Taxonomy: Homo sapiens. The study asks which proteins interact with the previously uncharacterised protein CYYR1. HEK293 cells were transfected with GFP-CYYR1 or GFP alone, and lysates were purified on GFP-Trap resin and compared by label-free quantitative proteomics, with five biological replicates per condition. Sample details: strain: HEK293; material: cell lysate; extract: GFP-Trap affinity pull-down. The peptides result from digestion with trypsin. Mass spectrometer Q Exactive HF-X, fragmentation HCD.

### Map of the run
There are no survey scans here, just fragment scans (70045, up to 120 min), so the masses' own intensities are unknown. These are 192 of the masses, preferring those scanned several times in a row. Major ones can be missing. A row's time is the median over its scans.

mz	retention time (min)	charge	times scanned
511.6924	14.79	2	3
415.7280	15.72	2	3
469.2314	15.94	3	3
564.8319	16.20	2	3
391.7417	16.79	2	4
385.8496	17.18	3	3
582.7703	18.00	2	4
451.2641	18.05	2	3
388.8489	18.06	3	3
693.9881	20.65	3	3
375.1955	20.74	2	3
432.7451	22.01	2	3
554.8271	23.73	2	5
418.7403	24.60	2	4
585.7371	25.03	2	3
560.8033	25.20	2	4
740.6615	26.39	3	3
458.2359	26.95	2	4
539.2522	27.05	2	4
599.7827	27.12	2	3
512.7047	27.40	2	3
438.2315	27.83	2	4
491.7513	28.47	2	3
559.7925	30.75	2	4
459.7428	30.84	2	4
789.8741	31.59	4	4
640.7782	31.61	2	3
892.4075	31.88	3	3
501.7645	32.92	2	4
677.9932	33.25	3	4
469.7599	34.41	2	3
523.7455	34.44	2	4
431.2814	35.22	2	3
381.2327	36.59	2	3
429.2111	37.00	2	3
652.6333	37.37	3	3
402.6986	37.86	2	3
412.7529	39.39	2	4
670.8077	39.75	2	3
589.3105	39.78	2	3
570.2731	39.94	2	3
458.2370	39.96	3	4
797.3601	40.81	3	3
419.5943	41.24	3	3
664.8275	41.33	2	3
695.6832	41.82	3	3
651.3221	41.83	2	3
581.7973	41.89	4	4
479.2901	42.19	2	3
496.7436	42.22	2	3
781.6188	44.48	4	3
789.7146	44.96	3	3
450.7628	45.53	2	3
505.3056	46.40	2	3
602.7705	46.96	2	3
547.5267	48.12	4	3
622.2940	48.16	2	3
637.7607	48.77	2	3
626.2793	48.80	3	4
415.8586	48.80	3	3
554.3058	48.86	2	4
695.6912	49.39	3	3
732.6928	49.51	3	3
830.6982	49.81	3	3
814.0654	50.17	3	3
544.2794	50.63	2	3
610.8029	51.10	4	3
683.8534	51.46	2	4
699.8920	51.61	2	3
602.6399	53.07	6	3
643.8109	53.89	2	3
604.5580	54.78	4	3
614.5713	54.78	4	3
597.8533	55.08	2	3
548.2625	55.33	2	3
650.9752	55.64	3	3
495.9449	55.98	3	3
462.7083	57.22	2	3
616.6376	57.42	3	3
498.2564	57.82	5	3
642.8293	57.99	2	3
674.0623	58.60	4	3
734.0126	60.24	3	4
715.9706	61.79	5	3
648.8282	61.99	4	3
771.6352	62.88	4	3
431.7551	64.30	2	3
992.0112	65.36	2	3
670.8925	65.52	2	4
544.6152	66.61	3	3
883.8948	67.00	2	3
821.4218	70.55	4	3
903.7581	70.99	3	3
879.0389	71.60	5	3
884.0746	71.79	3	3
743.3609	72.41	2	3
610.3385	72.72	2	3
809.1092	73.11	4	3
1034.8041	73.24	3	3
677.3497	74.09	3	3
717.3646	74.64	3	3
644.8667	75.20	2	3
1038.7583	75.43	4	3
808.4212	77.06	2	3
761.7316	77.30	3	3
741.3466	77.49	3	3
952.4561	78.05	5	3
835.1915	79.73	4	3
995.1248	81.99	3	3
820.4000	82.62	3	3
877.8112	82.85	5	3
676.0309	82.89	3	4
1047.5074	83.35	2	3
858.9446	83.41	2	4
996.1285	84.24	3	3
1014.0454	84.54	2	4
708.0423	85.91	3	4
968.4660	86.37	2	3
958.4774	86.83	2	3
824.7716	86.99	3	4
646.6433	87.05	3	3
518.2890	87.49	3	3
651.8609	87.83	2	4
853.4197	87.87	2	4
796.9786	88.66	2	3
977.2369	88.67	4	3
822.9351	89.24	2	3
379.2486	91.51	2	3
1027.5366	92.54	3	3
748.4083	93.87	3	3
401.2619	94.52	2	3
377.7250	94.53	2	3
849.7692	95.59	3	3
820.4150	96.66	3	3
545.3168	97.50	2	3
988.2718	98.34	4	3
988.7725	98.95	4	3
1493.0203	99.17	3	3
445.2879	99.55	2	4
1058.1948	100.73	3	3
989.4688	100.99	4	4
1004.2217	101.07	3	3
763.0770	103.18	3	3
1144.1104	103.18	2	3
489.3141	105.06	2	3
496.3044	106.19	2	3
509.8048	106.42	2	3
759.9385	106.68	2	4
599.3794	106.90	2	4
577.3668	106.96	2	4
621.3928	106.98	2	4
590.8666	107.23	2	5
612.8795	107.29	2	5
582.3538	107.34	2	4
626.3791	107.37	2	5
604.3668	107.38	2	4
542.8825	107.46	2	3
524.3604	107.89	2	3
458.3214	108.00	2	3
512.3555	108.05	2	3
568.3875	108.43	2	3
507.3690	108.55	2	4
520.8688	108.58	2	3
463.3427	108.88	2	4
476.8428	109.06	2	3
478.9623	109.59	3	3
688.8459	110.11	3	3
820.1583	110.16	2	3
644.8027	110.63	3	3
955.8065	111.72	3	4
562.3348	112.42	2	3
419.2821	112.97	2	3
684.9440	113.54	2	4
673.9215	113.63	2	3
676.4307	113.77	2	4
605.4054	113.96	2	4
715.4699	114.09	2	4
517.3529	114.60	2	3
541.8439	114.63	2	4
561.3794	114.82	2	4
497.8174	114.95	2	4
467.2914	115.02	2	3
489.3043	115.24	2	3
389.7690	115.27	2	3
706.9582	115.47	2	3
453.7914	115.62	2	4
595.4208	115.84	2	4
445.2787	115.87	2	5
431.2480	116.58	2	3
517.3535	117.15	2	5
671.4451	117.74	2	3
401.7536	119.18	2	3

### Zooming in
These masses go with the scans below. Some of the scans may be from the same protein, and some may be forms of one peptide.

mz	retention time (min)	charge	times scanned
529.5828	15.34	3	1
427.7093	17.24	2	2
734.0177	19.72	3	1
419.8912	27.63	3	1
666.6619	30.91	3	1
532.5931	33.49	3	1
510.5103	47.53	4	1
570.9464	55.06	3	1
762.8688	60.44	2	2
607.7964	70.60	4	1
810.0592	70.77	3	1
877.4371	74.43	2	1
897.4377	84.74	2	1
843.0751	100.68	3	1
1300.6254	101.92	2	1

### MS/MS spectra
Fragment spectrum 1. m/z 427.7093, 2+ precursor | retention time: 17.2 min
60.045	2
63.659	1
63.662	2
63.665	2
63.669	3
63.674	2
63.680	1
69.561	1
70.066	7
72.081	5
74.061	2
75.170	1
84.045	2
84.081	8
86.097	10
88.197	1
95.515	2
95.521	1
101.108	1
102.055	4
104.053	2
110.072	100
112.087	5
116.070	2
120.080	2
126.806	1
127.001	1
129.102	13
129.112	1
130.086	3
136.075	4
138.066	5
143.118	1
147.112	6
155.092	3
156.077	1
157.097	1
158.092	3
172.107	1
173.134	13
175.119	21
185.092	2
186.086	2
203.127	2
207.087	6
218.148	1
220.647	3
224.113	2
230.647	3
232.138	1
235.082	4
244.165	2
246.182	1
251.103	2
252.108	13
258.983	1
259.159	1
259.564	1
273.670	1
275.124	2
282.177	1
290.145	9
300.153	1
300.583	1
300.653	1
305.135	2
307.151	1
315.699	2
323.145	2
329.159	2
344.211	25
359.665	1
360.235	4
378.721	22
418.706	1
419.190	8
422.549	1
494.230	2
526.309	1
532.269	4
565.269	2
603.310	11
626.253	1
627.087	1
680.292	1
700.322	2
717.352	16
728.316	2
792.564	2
Identified fragments:
  175.119 y1+
  290.145 y2+
  419.190 y3+
  532.269 y4+
  603.310 y5+
  717.352 y6+
  252.108 b2+
  323.145 b3+
  565.269 b5+
  680.292 b6+
  158.092 y1-NH3+
  700.322 y6-NH3+
  235.082 b2-NH3+
  305.135 b3-H2O+
  224.113 a2+
  418.706 parent-H2O++
  186.086 int NA
  84.045 Imm-E-H2O
  86.097 Imm-L/I
  102.055 Imm-E
  110.072 Imm-H
  112.087 Imm-R-NH3
  129.112 Imm-R
Call: HNALEDR (confidence 99%)

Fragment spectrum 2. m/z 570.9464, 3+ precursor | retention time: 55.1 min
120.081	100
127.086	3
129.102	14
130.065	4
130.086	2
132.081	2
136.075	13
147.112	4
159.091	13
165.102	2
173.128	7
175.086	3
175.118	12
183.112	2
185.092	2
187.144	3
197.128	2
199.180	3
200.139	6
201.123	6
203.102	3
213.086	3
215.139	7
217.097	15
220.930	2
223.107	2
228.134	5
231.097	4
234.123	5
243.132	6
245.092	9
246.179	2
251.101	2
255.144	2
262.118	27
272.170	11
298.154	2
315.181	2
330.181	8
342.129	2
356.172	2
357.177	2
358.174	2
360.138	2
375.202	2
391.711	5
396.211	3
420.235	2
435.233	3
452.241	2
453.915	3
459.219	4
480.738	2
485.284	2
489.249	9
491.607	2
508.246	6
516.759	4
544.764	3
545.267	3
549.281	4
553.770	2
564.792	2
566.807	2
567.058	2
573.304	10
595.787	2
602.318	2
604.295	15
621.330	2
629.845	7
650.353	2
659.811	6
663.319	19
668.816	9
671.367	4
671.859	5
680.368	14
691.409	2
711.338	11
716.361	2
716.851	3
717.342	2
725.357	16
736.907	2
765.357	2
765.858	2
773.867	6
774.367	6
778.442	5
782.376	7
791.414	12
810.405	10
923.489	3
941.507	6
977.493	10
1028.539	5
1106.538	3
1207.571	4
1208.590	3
Identified fragments:
  175.118 y1+
  272.170 y2+
  435.233 y3+
  549.281 y4+
  663.319 y5+
  791.414 y6+
  396.211 y6++
  977.493 y7+
  489.249 y7++
  1106.538 y8+
  553.770 y8++
  1207.571 y9+
  604.295 y9++
  668.816 y10++
  725.357 y11++
  782.376 y12++
  262.118 b2+
  375.202 b3+
  255.144 y2-NH3+
  480.738 y7-NH3++
  544.764 y8-H2O++
  595.787 y9-NH3++
  659.811 y10-H2O++
  716.851 y11-NH3++
  773.867 y12-NH3++
  245.092 b2-NH3+
  358.174 b3-NH3+
  234.123 a2+
  200.139 int NL-CO
  203.102 int ET-CO
  213.086 int ET-H2O
  215.139 int LE-CO
  228.134 int NL
  231.097 int ET
  243.132 int LE
  315.181 int WK
  342.129 int ETE-H2O
  357.177 int NLE
  360.138 int ETE
  545.267 int TEWK
  120.081 Imm-F
  136.075 Imm-Y
  159.091 Imm-W
  774.367 y12-NH3++ M+1
Call: FNLETEWKNNYPR (confidence 99%)

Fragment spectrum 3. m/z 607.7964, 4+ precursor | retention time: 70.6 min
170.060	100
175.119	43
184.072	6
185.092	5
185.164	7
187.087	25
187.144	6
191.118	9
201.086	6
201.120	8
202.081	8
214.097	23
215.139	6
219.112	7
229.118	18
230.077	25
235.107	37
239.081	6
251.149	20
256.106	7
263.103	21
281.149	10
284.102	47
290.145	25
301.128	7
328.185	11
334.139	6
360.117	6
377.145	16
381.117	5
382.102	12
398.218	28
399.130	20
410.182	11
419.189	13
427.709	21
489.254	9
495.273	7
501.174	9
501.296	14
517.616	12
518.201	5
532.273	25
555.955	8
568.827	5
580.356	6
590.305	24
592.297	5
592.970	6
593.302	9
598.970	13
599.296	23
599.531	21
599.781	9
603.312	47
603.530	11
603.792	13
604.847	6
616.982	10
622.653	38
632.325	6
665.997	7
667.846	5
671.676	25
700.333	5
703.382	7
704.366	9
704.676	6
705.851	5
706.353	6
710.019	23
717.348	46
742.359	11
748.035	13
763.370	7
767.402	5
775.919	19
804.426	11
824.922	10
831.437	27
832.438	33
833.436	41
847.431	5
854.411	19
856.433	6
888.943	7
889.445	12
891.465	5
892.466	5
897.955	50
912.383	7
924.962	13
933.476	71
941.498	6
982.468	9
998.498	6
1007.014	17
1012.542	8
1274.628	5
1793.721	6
Against scan 1, the neutral mass is about 1573.75 Da heavier. Recurring here: that scan's y1+, y2+, y3+, y4+, y5+ and y6+.
Identified fragments:
  175.119 y1+
  290.145 y2+
  419.189 y3+
  532.273 y4+
  603.312 y5+
  717.348 y6+
  854.411 y7+
  427.709 y7++
  982.468 y8+
  775.919 y13++
  517.616 y13+++
  833.436 y14++
  555.955 y14+++
  897.955 y15++
  598.970 y15+++
  933.476 y16++
  622.653 y16+++
  1007.014 y17++
  671.676 y17+++
  710.019 y18+++
  748.035 y19+++
  301.128 b2+
  700.333 y6-NH3+
  767.402 y13-NH3++
  824.922 y14-NH3++
  888.943 y15-H2O++
  889.445 y15-NH3++
  924.962 y16-NH3++
  998.498 y17-NH3++
  284.102 b2-NH3+
  399.130 b3-NH3+
  603.530 parent-NH3++++
  201.086 int AE
  202.081 int ND-CO
  230.077 int ND
  235.107 int DF-CO
  263.103 int DF
  334.139 int DFA
  377.145 int NDF
Call: WNDFAEDSLRVIQHNALEDR (confidence 99%)
Probably co-isolated: FARLDIDPSTITWQR, 3+, precursor 606.99. Ions: b2+ 219.112, y3+ 489.254, y4+ 590.305, b7+ 831.437, y7+ 891.465

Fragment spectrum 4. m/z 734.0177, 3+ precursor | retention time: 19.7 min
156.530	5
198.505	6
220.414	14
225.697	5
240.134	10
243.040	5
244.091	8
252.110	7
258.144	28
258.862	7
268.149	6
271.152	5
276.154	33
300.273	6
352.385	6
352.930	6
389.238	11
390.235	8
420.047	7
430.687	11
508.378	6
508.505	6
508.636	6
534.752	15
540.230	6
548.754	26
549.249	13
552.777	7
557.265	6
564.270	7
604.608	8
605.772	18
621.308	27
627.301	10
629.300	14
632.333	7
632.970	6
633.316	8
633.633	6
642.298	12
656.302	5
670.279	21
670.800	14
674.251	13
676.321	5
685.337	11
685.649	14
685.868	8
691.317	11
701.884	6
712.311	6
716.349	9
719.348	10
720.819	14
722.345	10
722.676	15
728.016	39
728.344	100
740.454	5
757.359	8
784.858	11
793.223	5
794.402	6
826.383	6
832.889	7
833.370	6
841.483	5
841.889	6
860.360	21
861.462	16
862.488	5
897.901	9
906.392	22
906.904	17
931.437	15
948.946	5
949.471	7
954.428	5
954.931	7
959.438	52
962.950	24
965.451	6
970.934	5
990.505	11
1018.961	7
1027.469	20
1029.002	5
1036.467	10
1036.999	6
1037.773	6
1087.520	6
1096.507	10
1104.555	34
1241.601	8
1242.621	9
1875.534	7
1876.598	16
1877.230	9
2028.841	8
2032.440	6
Identified fragments:
  276.154 y2+
  389.238 y3+
  632.333 y5+
  861.462 y7+
  990.505 y8+
  1104.555 y9+
  552.777 y9++
  1241.601 y10+
  621.308 y10++
  722.345 y12++
  965.451 y16++
  271.152 b2+
  629.300 b5+
  757.359 b6+
  860.360 b7+
  430.687 b7++
  959.438 b8+
  1096.507 b9+
  548.754 b9++
  605.772 b10++
  720.819 b12++
  784.858 b13++
  841.889 b14++
  906.392 b15++
  962.950 b16++
  1027.469 b17++
  258.144 y2-H2O+
  1087.520 y9-NH3+
  540.230 b9-NH3++
  712.311 b12-NH3++
  832.889 b14-H2O++
  833.370 b14-NH3++
  897.901 b15-NH3++
  954.428 b16-NH3++
  1018.961 b17-NH3++
  931.437 a8+
  728.016 parent-H2O+++
  728.344 parent-NH3+++
  244.091 int NE
  252.110 int HN
  954.931 b16-NH3++ M+1
Call: NRTQEQCVHNETKNELEK (confidence 99%)

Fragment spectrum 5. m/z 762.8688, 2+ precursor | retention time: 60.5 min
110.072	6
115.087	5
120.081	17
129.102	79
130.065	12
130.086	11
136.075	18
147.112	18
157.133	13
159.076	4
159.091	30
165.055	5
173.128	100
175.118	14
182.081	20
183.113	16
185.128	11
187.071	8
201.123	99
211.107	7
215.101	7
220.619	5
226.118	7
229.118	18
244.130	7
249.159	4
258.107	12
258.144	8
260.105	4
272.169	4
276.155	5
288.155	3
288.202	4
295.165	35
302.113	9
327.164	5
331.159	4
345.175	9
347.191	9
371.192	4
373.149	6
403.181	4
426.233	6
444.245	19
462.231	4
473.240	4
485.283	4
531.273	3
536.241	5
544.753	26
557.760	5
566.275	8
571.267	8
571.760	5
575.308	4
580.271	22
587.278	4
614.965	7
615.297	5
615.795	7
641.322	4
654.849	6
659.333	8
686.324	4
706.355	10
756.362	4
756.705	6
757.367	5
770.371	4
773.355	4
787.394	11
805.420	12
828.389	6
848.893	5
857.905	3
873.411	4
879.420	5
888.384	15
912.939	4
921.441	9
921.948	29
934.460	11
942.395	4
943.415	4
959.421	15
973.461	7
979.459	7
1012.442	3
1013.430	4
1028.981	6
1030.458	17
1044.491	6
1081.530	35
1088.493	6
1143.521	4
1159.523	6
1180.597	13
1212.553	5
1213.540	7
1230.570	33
Identified fragments:
  182.081 y1+
  295.165 y2+
  201.123 b2+
  288.155 b3+
  403.181 b4+
  531.273 b5+
  659.333 b6+
  787.394 b7+
  973.461 b8+
  1088.493 b9+
  544.753 b9++
  1159.523 b10+
  580.271 b10++
  1230.570 b11+
  615.795 b11++
  183.113 b2-H2O+
  641.322 b6-H2O+
  770.371 b7-NH3+
  536.241 b9-NH3++
  571.267 b10-H2O++
  571.760 b10-NH3++
  1212.553 b11-H2O+
  1213.540 b11-NH3+
  173.128 a2+
  157.133 int AI-CO
  159.076 int DA-CO
  185.128 int AI
  187.071 int DA
  244.130 int DK
  258.107 int DAA
  302.113 int WD
  331.159 int SDK
  371.192 int DAAI
  373.149 int WDA
  444.245 int ISDK
  136.075 Imm-Y
  159.091 Imm-W
Call: SISDKQQWDAAIY (confidence 99%)

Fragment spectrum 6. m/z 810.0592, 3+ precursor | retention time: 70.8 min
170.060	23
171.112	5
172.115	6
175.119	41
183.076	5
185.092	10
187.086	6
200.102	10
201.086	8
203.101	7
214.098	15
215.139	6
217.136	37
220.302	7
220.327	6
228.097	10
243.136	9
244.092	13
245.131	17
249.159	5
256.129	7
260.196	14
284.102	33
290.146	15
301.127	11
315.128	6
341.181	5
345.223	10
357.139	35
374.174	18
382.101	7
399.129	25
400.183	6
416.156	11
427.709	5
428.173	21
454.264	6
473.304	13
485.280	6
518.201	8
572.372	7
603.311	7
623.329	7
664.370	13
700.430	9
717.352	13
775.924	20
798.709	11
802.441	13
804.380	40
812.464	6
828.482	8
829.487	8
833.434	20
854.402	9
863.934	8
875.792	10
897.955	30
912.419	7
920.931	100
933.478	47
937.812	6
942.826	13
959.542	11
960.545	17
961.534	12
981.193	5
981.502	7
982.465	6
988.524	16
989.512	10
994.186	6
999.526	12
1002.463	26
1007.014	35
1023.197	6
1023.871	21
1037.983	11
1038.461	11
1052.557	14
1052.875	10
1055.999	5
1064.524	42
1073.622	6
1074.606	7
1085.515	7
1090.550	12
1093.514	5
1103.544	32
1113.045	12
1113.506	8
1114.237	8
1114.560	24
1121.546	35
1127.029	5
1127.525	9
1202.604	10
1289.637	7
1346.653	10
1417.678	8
The same neutral mass as scan 3, at another charge and at about the same time. The peaks in common include scan 3's y7+, y7++, y8+, y13++, y14++, y15++, y16++ and y17++.
Identified fragments:
  175.119 y1+
  290.146 y2+
  603.311 y5+
  717.352 y6+
  854.402 y7+
  427.709 y7++
  982.465 y8+
  775.924 y13++
  833.434 y14++
  897.955 y15++
  933.478 y16++
  1007.014 y17++
  1064.524 y18++
  1121.546 y19++
  301.127 b2+
  416.156 b3+
  1127.525 b19++
  1055.999 y18-NH3++
  1113.045 y19-NH3++
  284.102 b2-NH3+
  399.129 b3-NH3+
  804.380 parent-NH3+++
Call: WNDFAEDSLRVIQHNALEDR (confidence 99%)

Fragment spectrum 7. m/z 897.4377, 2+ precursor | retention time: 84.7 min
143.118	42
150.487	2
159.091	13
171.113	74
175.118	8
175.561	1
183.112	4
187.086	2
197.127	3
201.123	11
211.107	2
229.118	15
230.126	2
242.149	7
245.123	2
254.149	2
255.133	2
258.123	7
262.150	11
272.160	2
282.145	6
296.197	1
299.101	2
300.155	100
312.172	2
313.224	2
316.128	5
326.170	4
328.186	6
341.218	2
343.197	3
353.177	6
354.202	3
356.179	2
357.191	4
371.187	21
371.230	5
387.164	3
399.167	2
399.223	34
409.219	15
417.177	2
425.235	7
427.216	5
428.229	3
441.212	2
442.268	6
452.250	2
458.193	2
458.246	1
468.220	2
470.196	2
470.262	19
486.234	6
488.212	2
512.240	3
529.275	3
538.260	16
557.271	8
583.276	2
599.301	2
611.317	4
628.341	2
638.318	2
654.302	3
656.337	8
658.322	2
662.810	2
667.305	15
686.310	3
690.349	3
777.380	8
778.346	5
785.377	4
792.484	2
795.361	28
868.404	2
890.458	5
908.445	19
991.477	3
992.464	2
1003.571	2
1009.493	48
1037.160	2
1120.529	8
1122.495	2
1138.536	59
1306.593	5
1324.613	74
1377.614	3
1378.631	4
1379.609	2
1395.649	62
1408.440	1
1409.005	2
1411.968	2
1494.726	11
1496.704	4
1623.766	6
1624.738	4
Identified fragments:
  175.118 y1+
  262.150 y2+
  409.219 y3+
  538.260 y4+
  667.305 y5+
  795.361 y6+
  908.445 y7+
  1009.493 y8+
  1138.536 y9+
  1324.613 y10+
  662.810 y10++
  1395.649 y11+
  1494.726 y12+
  1623.766 y13+
  171.113 b2+
  300.155 b3+
  399.223 b4+
  470.262 b5+
  656.337 b6+
  785.377 b7+
  245.123 y2-NH3+
  991.477 y8-H2O+
  992.464 y8-NH3+
  1120.529 y9-H2O+
  1306.593 y10-H2O+
  654.302 y10-NH3++
  1378.631 y11-NH3+
  282.145 b3-H2O+
  452.250 b5-H2O+
  143.118 a2+
  272.160 a3+
  371.230 a4+
  442.268 a5+
  628.341 a6+
  201.123 int VE-CO
  211.107 int VE-H2O
  229.118 int VE
  230.126 int AW-CO
  242.149 int LQ
  258.123 int AW
  316.128 int WE
  328.186 int VEV
  343.197 int TLQ
  357.191 int VAW
  387.164 int AWE
  399.167 int WET-H2O
  417.177 int WET
  486.234 int EVAW
  488.212 int AWET
  159.091 Imm-W
Call: AVEVAWETLQEEFSR (confidence 99%)

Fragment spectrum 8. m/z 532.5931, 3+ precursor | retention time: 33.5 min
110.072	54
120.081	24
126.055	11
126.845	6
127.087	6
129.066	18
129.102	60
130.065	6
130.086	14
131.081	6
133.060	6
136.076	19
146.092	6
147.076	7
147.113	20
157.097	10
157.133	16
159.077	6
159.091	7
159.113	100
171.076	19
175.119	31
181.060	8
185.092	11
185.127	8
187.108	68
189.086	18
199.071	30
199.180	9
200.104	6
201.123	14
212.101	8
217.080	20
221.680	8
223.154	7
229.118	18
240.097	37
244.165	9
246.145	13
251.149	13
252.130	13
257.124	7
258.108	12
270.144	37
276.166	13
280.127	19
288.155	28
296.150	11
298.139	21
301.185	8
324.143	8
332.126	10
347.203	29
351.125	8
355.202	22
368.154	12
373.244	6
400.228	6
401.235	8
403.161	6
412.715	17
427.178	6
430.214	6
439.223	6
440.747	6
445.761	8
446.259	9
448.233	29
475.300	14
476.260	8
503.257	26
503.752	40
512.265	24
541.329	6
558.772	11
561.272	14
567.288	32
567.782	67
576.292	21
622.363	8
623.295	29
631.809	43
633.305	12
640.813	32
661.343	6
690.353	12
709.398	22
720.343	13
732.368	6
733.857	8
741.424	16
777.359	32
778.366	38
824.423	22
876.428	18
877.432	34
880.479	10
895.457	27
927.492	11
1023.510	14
Identified fragments:
  175.119 y1+
  276.166 y2+
  347.203 y3+
  475.300 y4+
  622.363 y5+
  709.398 y6+
  355.202 y6++
  824.423 y7+
  412.715 y7++
  895.457 y8+
  448.233 y8++
  1023.510 y9+
  512.265 y9++
  576.292 y10++
  640.813 y11++
  690.353 y12++
  733.857 y13++
  217.080 b2+
  439.223 y8-H2O++
  503.257 y9-H2O++
  503.752 y9-NH3++
  567.288 y10-H2O++
  567.782 y10-NH3++
  631.809 y11-H2O++
  199.071 b2-H2O+
  298.139 b3-H2O+
  427.178 b4-H2O+
  189.086 a2+
  288.155 a3+
  301.185 int KAT
  120.081 Imm-F
Call: ESVEQQADSFKATR (confidence 99%)
Probably co-isolated: SVVGSGSWQR, 2+, precursor 531.77. Ions: b2+ 187.108, y5+ 633.305, y6+ 720.343, y7+ 777.359, y8+ 876.428

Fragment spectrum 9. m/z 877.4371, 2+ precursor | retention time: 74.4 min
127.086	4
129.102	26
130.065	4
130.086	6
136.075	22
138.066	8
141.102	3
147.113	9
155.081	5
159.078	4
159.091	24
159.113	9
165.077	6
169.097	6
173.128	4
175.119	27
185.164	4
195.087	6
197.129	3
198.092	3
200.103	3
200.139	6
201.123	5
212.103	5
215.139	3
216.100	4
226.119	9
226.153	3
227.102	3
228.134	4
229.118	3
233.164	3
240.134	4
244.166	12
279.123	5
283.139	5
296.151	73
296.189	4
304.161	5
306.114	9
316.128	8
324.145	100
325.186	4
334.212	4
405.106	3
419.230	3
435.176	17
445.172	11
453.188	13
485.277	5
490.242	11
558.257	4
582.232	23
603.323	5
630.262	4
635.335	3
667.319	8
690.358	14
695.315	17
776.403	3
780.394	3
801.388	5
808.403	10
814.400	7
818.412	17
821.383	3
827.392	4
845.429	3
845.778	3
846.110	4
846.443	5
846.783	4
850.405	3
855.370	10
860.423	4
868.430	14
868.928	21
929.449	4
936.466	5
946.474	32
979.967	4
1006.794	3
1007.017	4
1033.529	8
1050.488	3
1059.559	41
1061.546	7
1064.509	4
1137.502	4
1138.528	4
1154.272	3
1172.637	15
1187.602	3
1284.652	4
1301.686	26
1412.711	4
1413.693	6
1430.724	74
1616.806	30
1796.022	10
Identified fragments:
  175.119 y1+
  304.161 y2+
  490.242 y3+
  603.323 y4+
  690.358 y5+
  818.412 y6+
  946.474 y7+
  1059.559 y8+
  1172.637 y9+
  1301.686 y10+
  1430.724 y11+
  1616.806 y12+
  324.145 b2+
  453.188 b3+
  582.232 b4+
  695.315 b5+
  808.403 b6+
  936.466 b7+
  1064.509 b8+
  801.388 y6-NH3+
  929.449 y7-NH3+
  1284.652 y10-NH3+
  1412.711 y11-H2O+
  1413.693 y11-NH3+
  435.176 b3-H2O+
  296.151 a2+
  667.319 a5+
  868.430 parent-H2O++
  868.928 parent-NH3++
  173.128 int SL-CO
  201.123 int SL
  216.100 int QS
  316.128 int WE
  445.172 int WEE
  558.257 int WEEI
  159.091 Imm-W
Call: HWEEILQQSLWER (confidence 99%)

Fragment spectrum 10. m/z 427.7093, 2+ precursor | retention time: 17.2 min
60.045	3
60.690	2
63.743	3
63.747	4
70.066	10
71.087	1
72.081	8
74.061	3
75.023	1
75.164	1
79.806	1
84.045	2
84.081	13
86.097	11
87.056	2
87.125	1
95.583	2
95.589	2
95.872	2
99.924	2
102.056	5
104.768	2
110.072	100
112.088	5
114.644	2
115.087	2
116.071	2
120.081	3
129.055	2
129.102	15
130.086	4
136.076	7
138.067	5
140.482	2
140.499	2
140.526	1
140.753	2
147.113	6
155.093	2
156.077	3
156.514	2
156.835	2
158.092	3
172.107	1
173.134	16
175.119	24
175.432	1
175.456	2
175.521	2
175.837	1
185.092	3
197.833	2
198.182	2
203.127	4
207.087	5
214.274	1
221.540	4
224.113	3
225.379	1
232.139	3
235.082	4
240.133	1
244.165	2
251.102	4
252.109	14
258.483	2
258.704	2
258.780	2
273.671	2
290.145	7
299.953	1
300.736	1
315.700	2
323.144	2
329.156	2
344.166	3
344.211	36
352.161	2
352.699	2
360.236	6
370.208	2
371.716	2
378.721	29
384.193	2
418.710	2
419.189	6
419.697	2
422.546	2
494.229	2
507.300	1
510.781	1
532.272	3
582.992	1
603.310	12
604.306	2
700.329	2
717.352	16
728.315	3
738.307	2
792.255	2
Same precursor as scan 1 and at about the same time. Recurring here: scan 1's b2+, b3+, y1+, y2+, y3+, y4+, y5+ and y6+.
Identified fragments:
  175.119 y1+
  290.145 y2+
  419.189 y3+
  532.272 y4+
  603.310 y5+
  717.352 y6+
  252.109 b2+
  323.144 b3+
  158.092 y1-NH3+
  700.329 y6-NH3+
  235.082 b2-NH3+
  224.113 a2+
  84.045 Imm-E-H2O
  86.097 Imm-L/I
  87.056 Imm-N
  102.056 Imm-E
  110.072 Imm-H
  112.088 Imm-R-NH3
Call: HNALEDR (confidence 99%)

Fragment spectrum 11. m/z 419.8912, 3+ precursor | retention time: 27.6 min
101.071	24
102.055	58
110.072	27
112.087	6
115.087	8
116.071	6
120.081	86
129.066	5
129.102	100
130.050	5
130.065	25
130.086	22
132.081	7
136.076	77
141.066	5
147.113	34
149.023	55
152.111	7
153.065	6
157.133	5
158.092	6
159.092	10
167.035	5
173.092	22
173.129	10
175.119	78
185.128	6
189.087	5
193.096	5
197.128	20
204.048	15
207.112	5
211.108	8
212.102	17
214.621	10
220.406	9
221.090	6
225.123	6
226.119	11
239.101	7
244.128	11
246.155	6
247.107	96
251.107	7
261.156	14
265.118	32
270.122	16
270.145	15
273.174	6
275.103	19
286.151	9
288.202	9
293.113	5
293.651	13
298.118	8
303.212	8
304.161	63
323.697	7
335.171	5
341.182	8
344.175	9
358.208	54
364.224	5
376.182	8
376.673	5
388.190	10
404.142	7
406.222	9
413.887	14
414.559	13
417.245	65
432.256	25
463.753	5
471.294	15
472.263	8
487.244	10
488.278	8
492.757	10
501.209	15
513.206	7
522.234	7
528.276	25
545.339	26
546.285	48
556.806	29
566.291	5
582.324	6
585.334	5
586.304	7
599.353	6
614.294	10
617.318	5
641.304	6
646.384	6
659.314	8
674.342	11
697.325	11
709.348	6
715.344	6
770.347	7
Identified fragments:
  147.113 y1+
  261.156 y2+
  358.208 y3+
  471.294 y4+
  599.353 y5+
  364.224 y6++
  472.263 y8++
  659.314 b5+
  129.102 y1-H2O+
  130.086 y1-NH3+
  244.128 y2-NH3+
  341.182 y3-NH3+
  582.324 y5-NH3+
  463.753 y8-NH3++
  298.118 b2-NH3+
  513.206 b4-H2O+
  641.304 b5-H2O+
  770.347 b6-NH3+
  101.071 a1+
  413.887 parent-H2O+++
  159.092 Imm-W
Call: QWTDKQLPNK (confidence 99%)

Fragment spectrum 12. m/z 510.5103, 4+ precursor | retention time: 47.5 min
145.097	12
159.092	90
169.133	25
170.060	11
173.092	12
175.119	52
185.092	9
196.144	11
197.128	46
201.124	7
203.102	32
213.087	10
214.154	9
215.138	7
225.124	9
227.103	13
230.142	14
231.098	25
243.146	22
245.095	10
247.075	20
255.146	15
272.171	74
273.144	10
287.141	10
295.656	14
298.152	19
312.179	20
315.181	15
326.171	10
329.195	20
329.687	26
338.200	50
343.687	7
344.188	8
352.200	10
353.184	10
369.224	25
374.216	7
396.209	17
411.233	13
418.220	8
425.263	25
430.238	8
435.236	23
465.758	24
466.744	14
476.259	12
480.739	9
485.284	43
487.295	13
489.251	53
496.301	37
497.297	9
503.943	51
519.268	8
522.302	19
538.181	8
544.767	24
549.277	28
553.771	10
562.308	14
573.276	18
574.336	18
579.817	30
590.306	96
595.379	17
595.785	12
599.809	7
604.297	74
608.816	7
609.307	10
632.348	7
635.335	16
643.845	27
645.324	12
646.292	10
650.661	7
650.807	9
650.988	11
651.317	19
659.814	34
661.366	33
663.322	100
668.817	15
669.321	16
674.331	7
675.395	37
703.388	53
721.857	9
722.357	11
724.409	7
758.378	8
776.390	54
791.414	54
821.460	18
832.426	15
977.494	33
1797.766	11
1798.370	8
Compared with scan 2, this peptide measures about 328.19 Da heavier. Recurring here: that scan's y5+, y6+, y6++, y7+, y7++, y8++, y9++ and y10++. Shifted by that mass: scan 2's b2+ to 590.306 (b5+ here), b3+ to 703.388 (b6+ here).
Identified fragments:
  175.119 y1+
  272.171 y2+
  435.236 y3+
  549.277 y4+
  663.322 y5+
  791.414 y6+
  396.209 y6++
  977.494 y7+
  489.251 y7++
  553.771 y8++
  604.297 y9++
  668.817 y10++
  173.092 b2+
  329.195 b3+
  476.259 b4+
  590.306 b5+
  295.656 b5++
  703.388 b6+
  352.200 b6++
  832.426 b7+
  255.146 y2-NH3+
  646.292 y5-NH3+
  480.739 y7-NH3++
  544.767 y8-H2O++
  595.785 y9-NH3++
  659.814 y10-H2O++
  573.276 b5-NH3+
  287.141 b5-NH3++
  343.687 b6-NH3++
  145.097 a2+
  562.308 a5+
  675.395 a6+
  203.102 int ET-CO
  213.087 int ET-H2O
  231.098 int ET
  243.146 int KN
  315.181 int WK
  418.220 int RFN
  519.268 int TRFN
  159.092 Imm-W
  669.321 y10++ M+1
Call: ATRFNLETEWKNNYPR (confidence 90%)

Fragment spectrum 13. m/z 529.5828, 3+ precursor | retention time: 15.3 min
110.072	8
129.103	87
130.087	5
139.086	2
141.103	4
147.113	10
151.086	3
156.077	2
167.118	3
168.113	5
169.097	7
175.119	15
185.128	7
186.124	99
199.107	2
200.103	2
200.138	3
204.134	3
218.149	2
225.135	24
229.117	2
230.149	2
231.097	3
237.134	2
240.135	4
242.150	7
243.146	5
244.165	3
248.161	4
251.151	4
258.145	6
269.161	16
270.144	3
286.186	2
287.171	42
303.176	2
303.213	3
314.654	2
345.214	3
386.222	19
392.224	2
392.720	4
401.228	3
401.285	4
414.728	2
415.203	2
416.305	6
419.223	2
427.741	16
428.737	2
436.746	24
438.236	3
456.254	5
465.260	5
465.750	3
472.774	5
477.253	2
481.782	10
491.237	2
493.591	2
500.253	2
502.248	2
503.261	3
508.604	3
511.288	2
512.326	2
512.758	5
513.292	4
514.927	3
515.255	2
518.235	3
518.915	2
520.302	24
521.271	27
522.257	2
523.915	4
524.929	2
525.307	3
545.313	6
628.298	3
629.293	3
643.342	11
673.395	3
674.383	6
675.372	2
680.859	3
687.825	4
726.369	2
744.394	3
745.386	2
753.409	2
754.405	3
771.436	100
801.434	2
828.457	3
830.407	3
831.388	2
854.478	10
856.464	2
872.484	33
Relative to scan 4, the neutral mass is about 613.30 Da lighter. The peaks in common include scan 4's b5+. Moved by the same mass, divided by the ion's charge: that scan's y7+ to 248.161 (y2+ here), y10+ to 628.298 (y5+ here), y10++ to 314.654 (y5++ here).
Identified fragments:
  147.113 y1+
  248.161 y2+
  491.237 y4+
  628.298 y5+
  314.654 y5++
  500.253 b4+
  629.293 b5+
  129.103 y1-H2O+
  130.087 y1-NH3+
  230.149 y2-H2O+
  110.072 Imm-H
Call: NRTQEQCVHNETK (confidence 90%)

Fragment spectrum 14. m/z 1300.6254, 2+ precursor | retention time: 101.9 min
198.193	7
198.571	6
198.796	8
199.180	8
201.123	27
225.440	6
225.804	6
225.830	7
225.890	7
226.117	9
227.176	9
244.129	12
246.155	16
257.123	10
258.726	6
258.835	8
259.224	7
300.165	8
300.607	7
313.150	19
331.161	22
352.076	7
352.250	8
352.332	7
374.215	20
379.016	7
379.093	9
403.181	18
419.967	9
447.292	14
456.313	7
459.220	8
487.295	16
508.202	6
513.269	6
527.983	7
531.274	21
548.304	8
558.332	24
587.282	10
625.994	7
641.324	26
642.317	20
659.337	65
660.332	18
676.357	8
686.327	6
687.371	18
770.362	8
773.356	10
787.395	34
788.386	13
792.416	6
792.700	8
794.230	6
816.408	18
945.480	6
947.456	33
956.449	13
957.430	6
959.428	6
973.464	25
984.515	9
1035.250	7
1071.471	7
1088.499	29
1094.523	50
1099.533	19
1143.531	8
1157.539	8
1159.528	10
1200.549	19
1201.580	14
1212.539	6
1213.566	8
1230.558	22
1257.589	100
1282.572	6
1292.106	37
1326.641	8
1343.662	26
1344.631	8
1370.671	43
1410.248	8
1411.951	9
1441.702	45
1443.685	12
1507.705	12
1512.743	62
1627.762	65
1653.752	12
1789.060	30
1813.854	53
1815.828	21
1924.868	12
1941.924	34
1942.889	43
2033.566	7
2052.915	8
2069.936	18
Against scan 5, this peptide measures about 1075.51 Da heavier. Recurring here: scan 5's b4+, b5+, b6+, b7+, b8+, b9+, b10+ and b11+. Moved by the same mass: scan 5's y1+ to 1257.589 (y10+ here), y2+ to 1370.671 (y11+ here).
Identified fragments:
  246.155 y2+
  374.215 y3+
  487.295 y4+
  558.332 y5+
  687.371 y6+
  816.408 y7+
  947.456 y8+
  1094.523 y9+
  1257.589 y10+
  1370.671 y11+
  1441.702 y12+
  1512.743 y13+
  1627.762 y14+
  1813.854 y15+
  1941.924 y16+
  2069.936 y17+
  1099.533 y18++
  1200.549 y20++
  201.123 b2+
  403.181 b4+
  531.274 b5+
  659.337 b6+
  787.395 b7+
  973.464 b8+
  1088.499 b9+
  1159.528 b10+
  1230.558 b11+
  1343.662 b12+
  1653.752 b14+
  957.430 b16++
  1213.566 b21++
  1924.868 y16-NH3+
  2052.915 y17-NH3+
  513.269 b5-H2O+
  641.324 b6-H2O+
  642.317 b6-NH3+
  770.362 b7-NH3+
  956.449 b8-NH3+
  1071.471 b9-NH3+
  1212.539 b11-H2O+
  1326.641 b12-NH3+
  945.480 a8+
  1292.106 parent-NH3++
  244.129 int DK
  257.123 int QQ
  313.150 int SDK-H2O
  331.161 int SDK
  459.220 int SDKQ
Call: SISDKQQWDAAIYFMEEALQAR (confidence 99%)

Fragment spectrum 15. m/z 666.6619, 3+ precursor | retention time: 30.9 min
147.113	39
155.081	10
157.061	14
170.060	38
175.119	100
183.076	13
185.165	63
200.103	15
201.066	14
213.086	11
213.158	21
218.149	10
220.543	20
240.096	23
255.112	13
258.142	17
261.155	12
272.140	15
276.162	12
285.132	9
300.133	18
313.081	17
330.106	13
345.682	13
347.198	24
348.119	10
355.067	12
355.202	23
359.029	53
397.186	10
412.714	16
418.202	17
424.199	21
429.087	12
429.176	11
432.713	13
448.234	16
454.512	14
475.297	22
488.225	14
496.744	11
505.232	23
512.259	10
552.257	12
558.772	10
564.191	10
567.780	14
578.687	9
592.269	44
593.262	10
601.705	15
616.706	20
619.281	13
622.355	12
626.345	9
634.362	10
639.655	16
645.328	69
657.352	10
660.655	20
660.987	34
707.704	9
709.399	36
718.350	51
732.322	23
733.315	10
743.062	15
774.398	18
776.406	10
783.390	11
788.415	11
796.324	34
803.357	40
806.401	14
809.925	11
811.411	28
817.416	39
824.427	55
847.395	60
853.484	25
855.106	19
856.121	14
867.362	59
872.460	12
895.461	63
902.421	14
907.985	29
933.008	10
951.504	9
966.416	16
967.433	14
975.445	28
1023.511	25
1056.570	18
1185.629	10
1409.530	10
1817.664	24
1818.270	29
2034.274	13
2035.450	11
Compared with scan 8, the neutral mass is about 402.21 Da heavier. The peaks in common include that scan's y6+, y6++, y7+, y7++, y8+, y8++, y9+ and y9++. Moved by the same mass: that scan's b2+ to 619.281 (b5+ here).
Identified fragments:
  175.119 y1+
  276.162 y2+
  347.198 y3+
  475.297 y4+
  622.355 y5+
  709.399 y6+
  355.202 y6++
  824.427 y7+
  412.714 y7++
  895.461 y8+
  448.234 y8++
  1023.511 y9+
  512.259 y9++
  619.281 b5+
  718.350 b6+
  847.395 b7+
  424.199 b7++
  975.445 b8+
  488.225 b8++
  552.257 b9++
  806.401 y7-H2O+
  567.780 y10-NH3++
  783.390 b7-CH4SO+
  645.328 parent-CH4SO+++
  660.655 parent-H2O+++
  660.987 parent-NH3+++
Call: M(+15.99)VRESVEQQADSFKATR (confidence 99%)

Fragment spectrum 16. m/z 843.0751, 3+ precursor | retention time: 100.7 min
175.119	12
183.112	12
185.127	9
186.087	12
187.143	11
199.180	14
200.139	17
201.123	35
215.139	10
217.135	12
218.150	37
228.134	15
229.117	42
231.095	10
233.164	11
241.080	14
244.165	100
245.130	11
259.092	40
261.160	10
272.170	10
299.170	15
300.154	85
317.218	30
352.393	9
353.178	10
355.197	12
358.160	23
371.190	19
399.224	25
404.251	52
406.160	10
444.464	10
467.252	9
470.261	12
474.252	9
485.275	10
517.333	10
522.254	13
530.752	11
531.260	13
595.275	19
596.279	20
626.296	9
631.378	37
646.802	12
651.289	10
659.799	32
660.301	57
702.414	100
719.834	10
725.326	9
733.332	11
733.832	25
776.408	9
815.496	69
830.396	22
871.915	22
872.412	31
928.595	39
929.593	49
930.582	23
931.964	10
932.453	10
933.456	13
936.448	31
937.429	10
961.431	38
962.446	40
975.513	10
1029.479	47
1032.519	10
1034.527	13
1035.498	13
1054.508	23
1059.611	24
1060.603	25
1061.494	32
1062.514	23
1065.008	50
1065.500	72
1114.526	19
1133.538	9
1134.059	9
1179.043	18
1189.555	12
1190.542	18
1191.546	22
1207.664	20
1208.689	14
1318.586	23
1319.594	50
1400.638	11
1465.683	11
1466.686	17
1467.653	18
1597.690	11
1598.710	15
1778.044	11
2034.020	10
Against scan 7, the neutral mass is about 733.34 Da heavier. The peaks in common include scan 7's b3+, b4+ and b5+. Moved by the same mass, divided by the ion's charge: scan 7's y5+ to 1400.638 (y11+ here), y10++ to 1029.479 (y16++ here).
Identified fragments:
  244.165 y2+
  474.252 y4+
  1400.638 y11+
  871.915 y14++
  936.448 y15++
  1029.479 y16++
  1065.008 y17++
  1114.526 y18++
  1179.043 y19++
  300.154 b3+
  399.224 b4+
  470.261 b5+
  355.197 y3-H2O+
  229.117 y4-NH3++
  1133.538 b19-H2O++
  353.178 int LQE-H2O
  371.190 int LQE
  406.160 int EEF
  872.412 y14++ M+1
Call: AVEVAWETLQEEFSRFMTEPK (confidence 90%)
Probably co-isolated: ELRETNSMVEEFMLLANISVAK, 3+, precursor 842.10. Ions: y2+ 218.150, y3+ 317.218, y4+ 404.251, y5+ 517.333, y6+ 631.378, y7+ 702.414, y8+ 815.496, b7+ 830.396, b8+ 961.431, y10+ 1059.611, b11+ 1318.586

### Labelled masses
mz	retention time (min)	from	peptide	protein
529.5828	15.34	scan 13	NRTQEQCVHNETK	OPA1
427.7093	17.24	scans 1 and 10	HNALEDR	OPA1
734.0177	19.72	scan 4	NRTQEQCVHNETKNELEK	OPA1
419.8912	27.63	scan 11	QWTDKQLPNK	OPA1
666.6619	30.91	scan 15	M(+15.99)VRESVEQQADSFKATR	OPA1
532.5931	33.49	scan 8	ESVEQQADSFKATR	OPA1
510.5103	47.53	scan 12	ATRFNLETEWKNNYPR	OPA1
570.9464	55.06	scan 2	FNLETEWKNNYPR	OPA1
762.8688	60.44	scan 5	SISDKQQWDAAIY	OPA1
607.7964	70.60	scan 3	WNDFAEDSLRVIQHNALEDR	OPA1
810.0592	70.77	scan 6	WNDFAEDSLRVIQHNALEDR	OPA1
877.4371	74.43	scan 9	HWEEILQQSLWER	OPA1
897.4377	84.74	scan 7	AVEVAWETLQEEFSR	OPA1
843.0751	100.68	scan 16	AVEVAWETLQEEFSRFMTEPK	OPA1
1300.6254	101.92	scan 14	SISDKQQWDAAIYFMEEALQAR	OPA1

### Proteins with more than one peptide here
- Scans 1, 2, 3, 4, 5, 6, 7, 8, 9, 10, 11, 12, 13, 14, 15 and 16: 14 peptides of Dynamin-like GTPase OPA1, mitochondrial (OPA1, O60313). These scans cover residues 555-584, 615-627, 659-689, 714-755 and 780-797 of its 960 residues.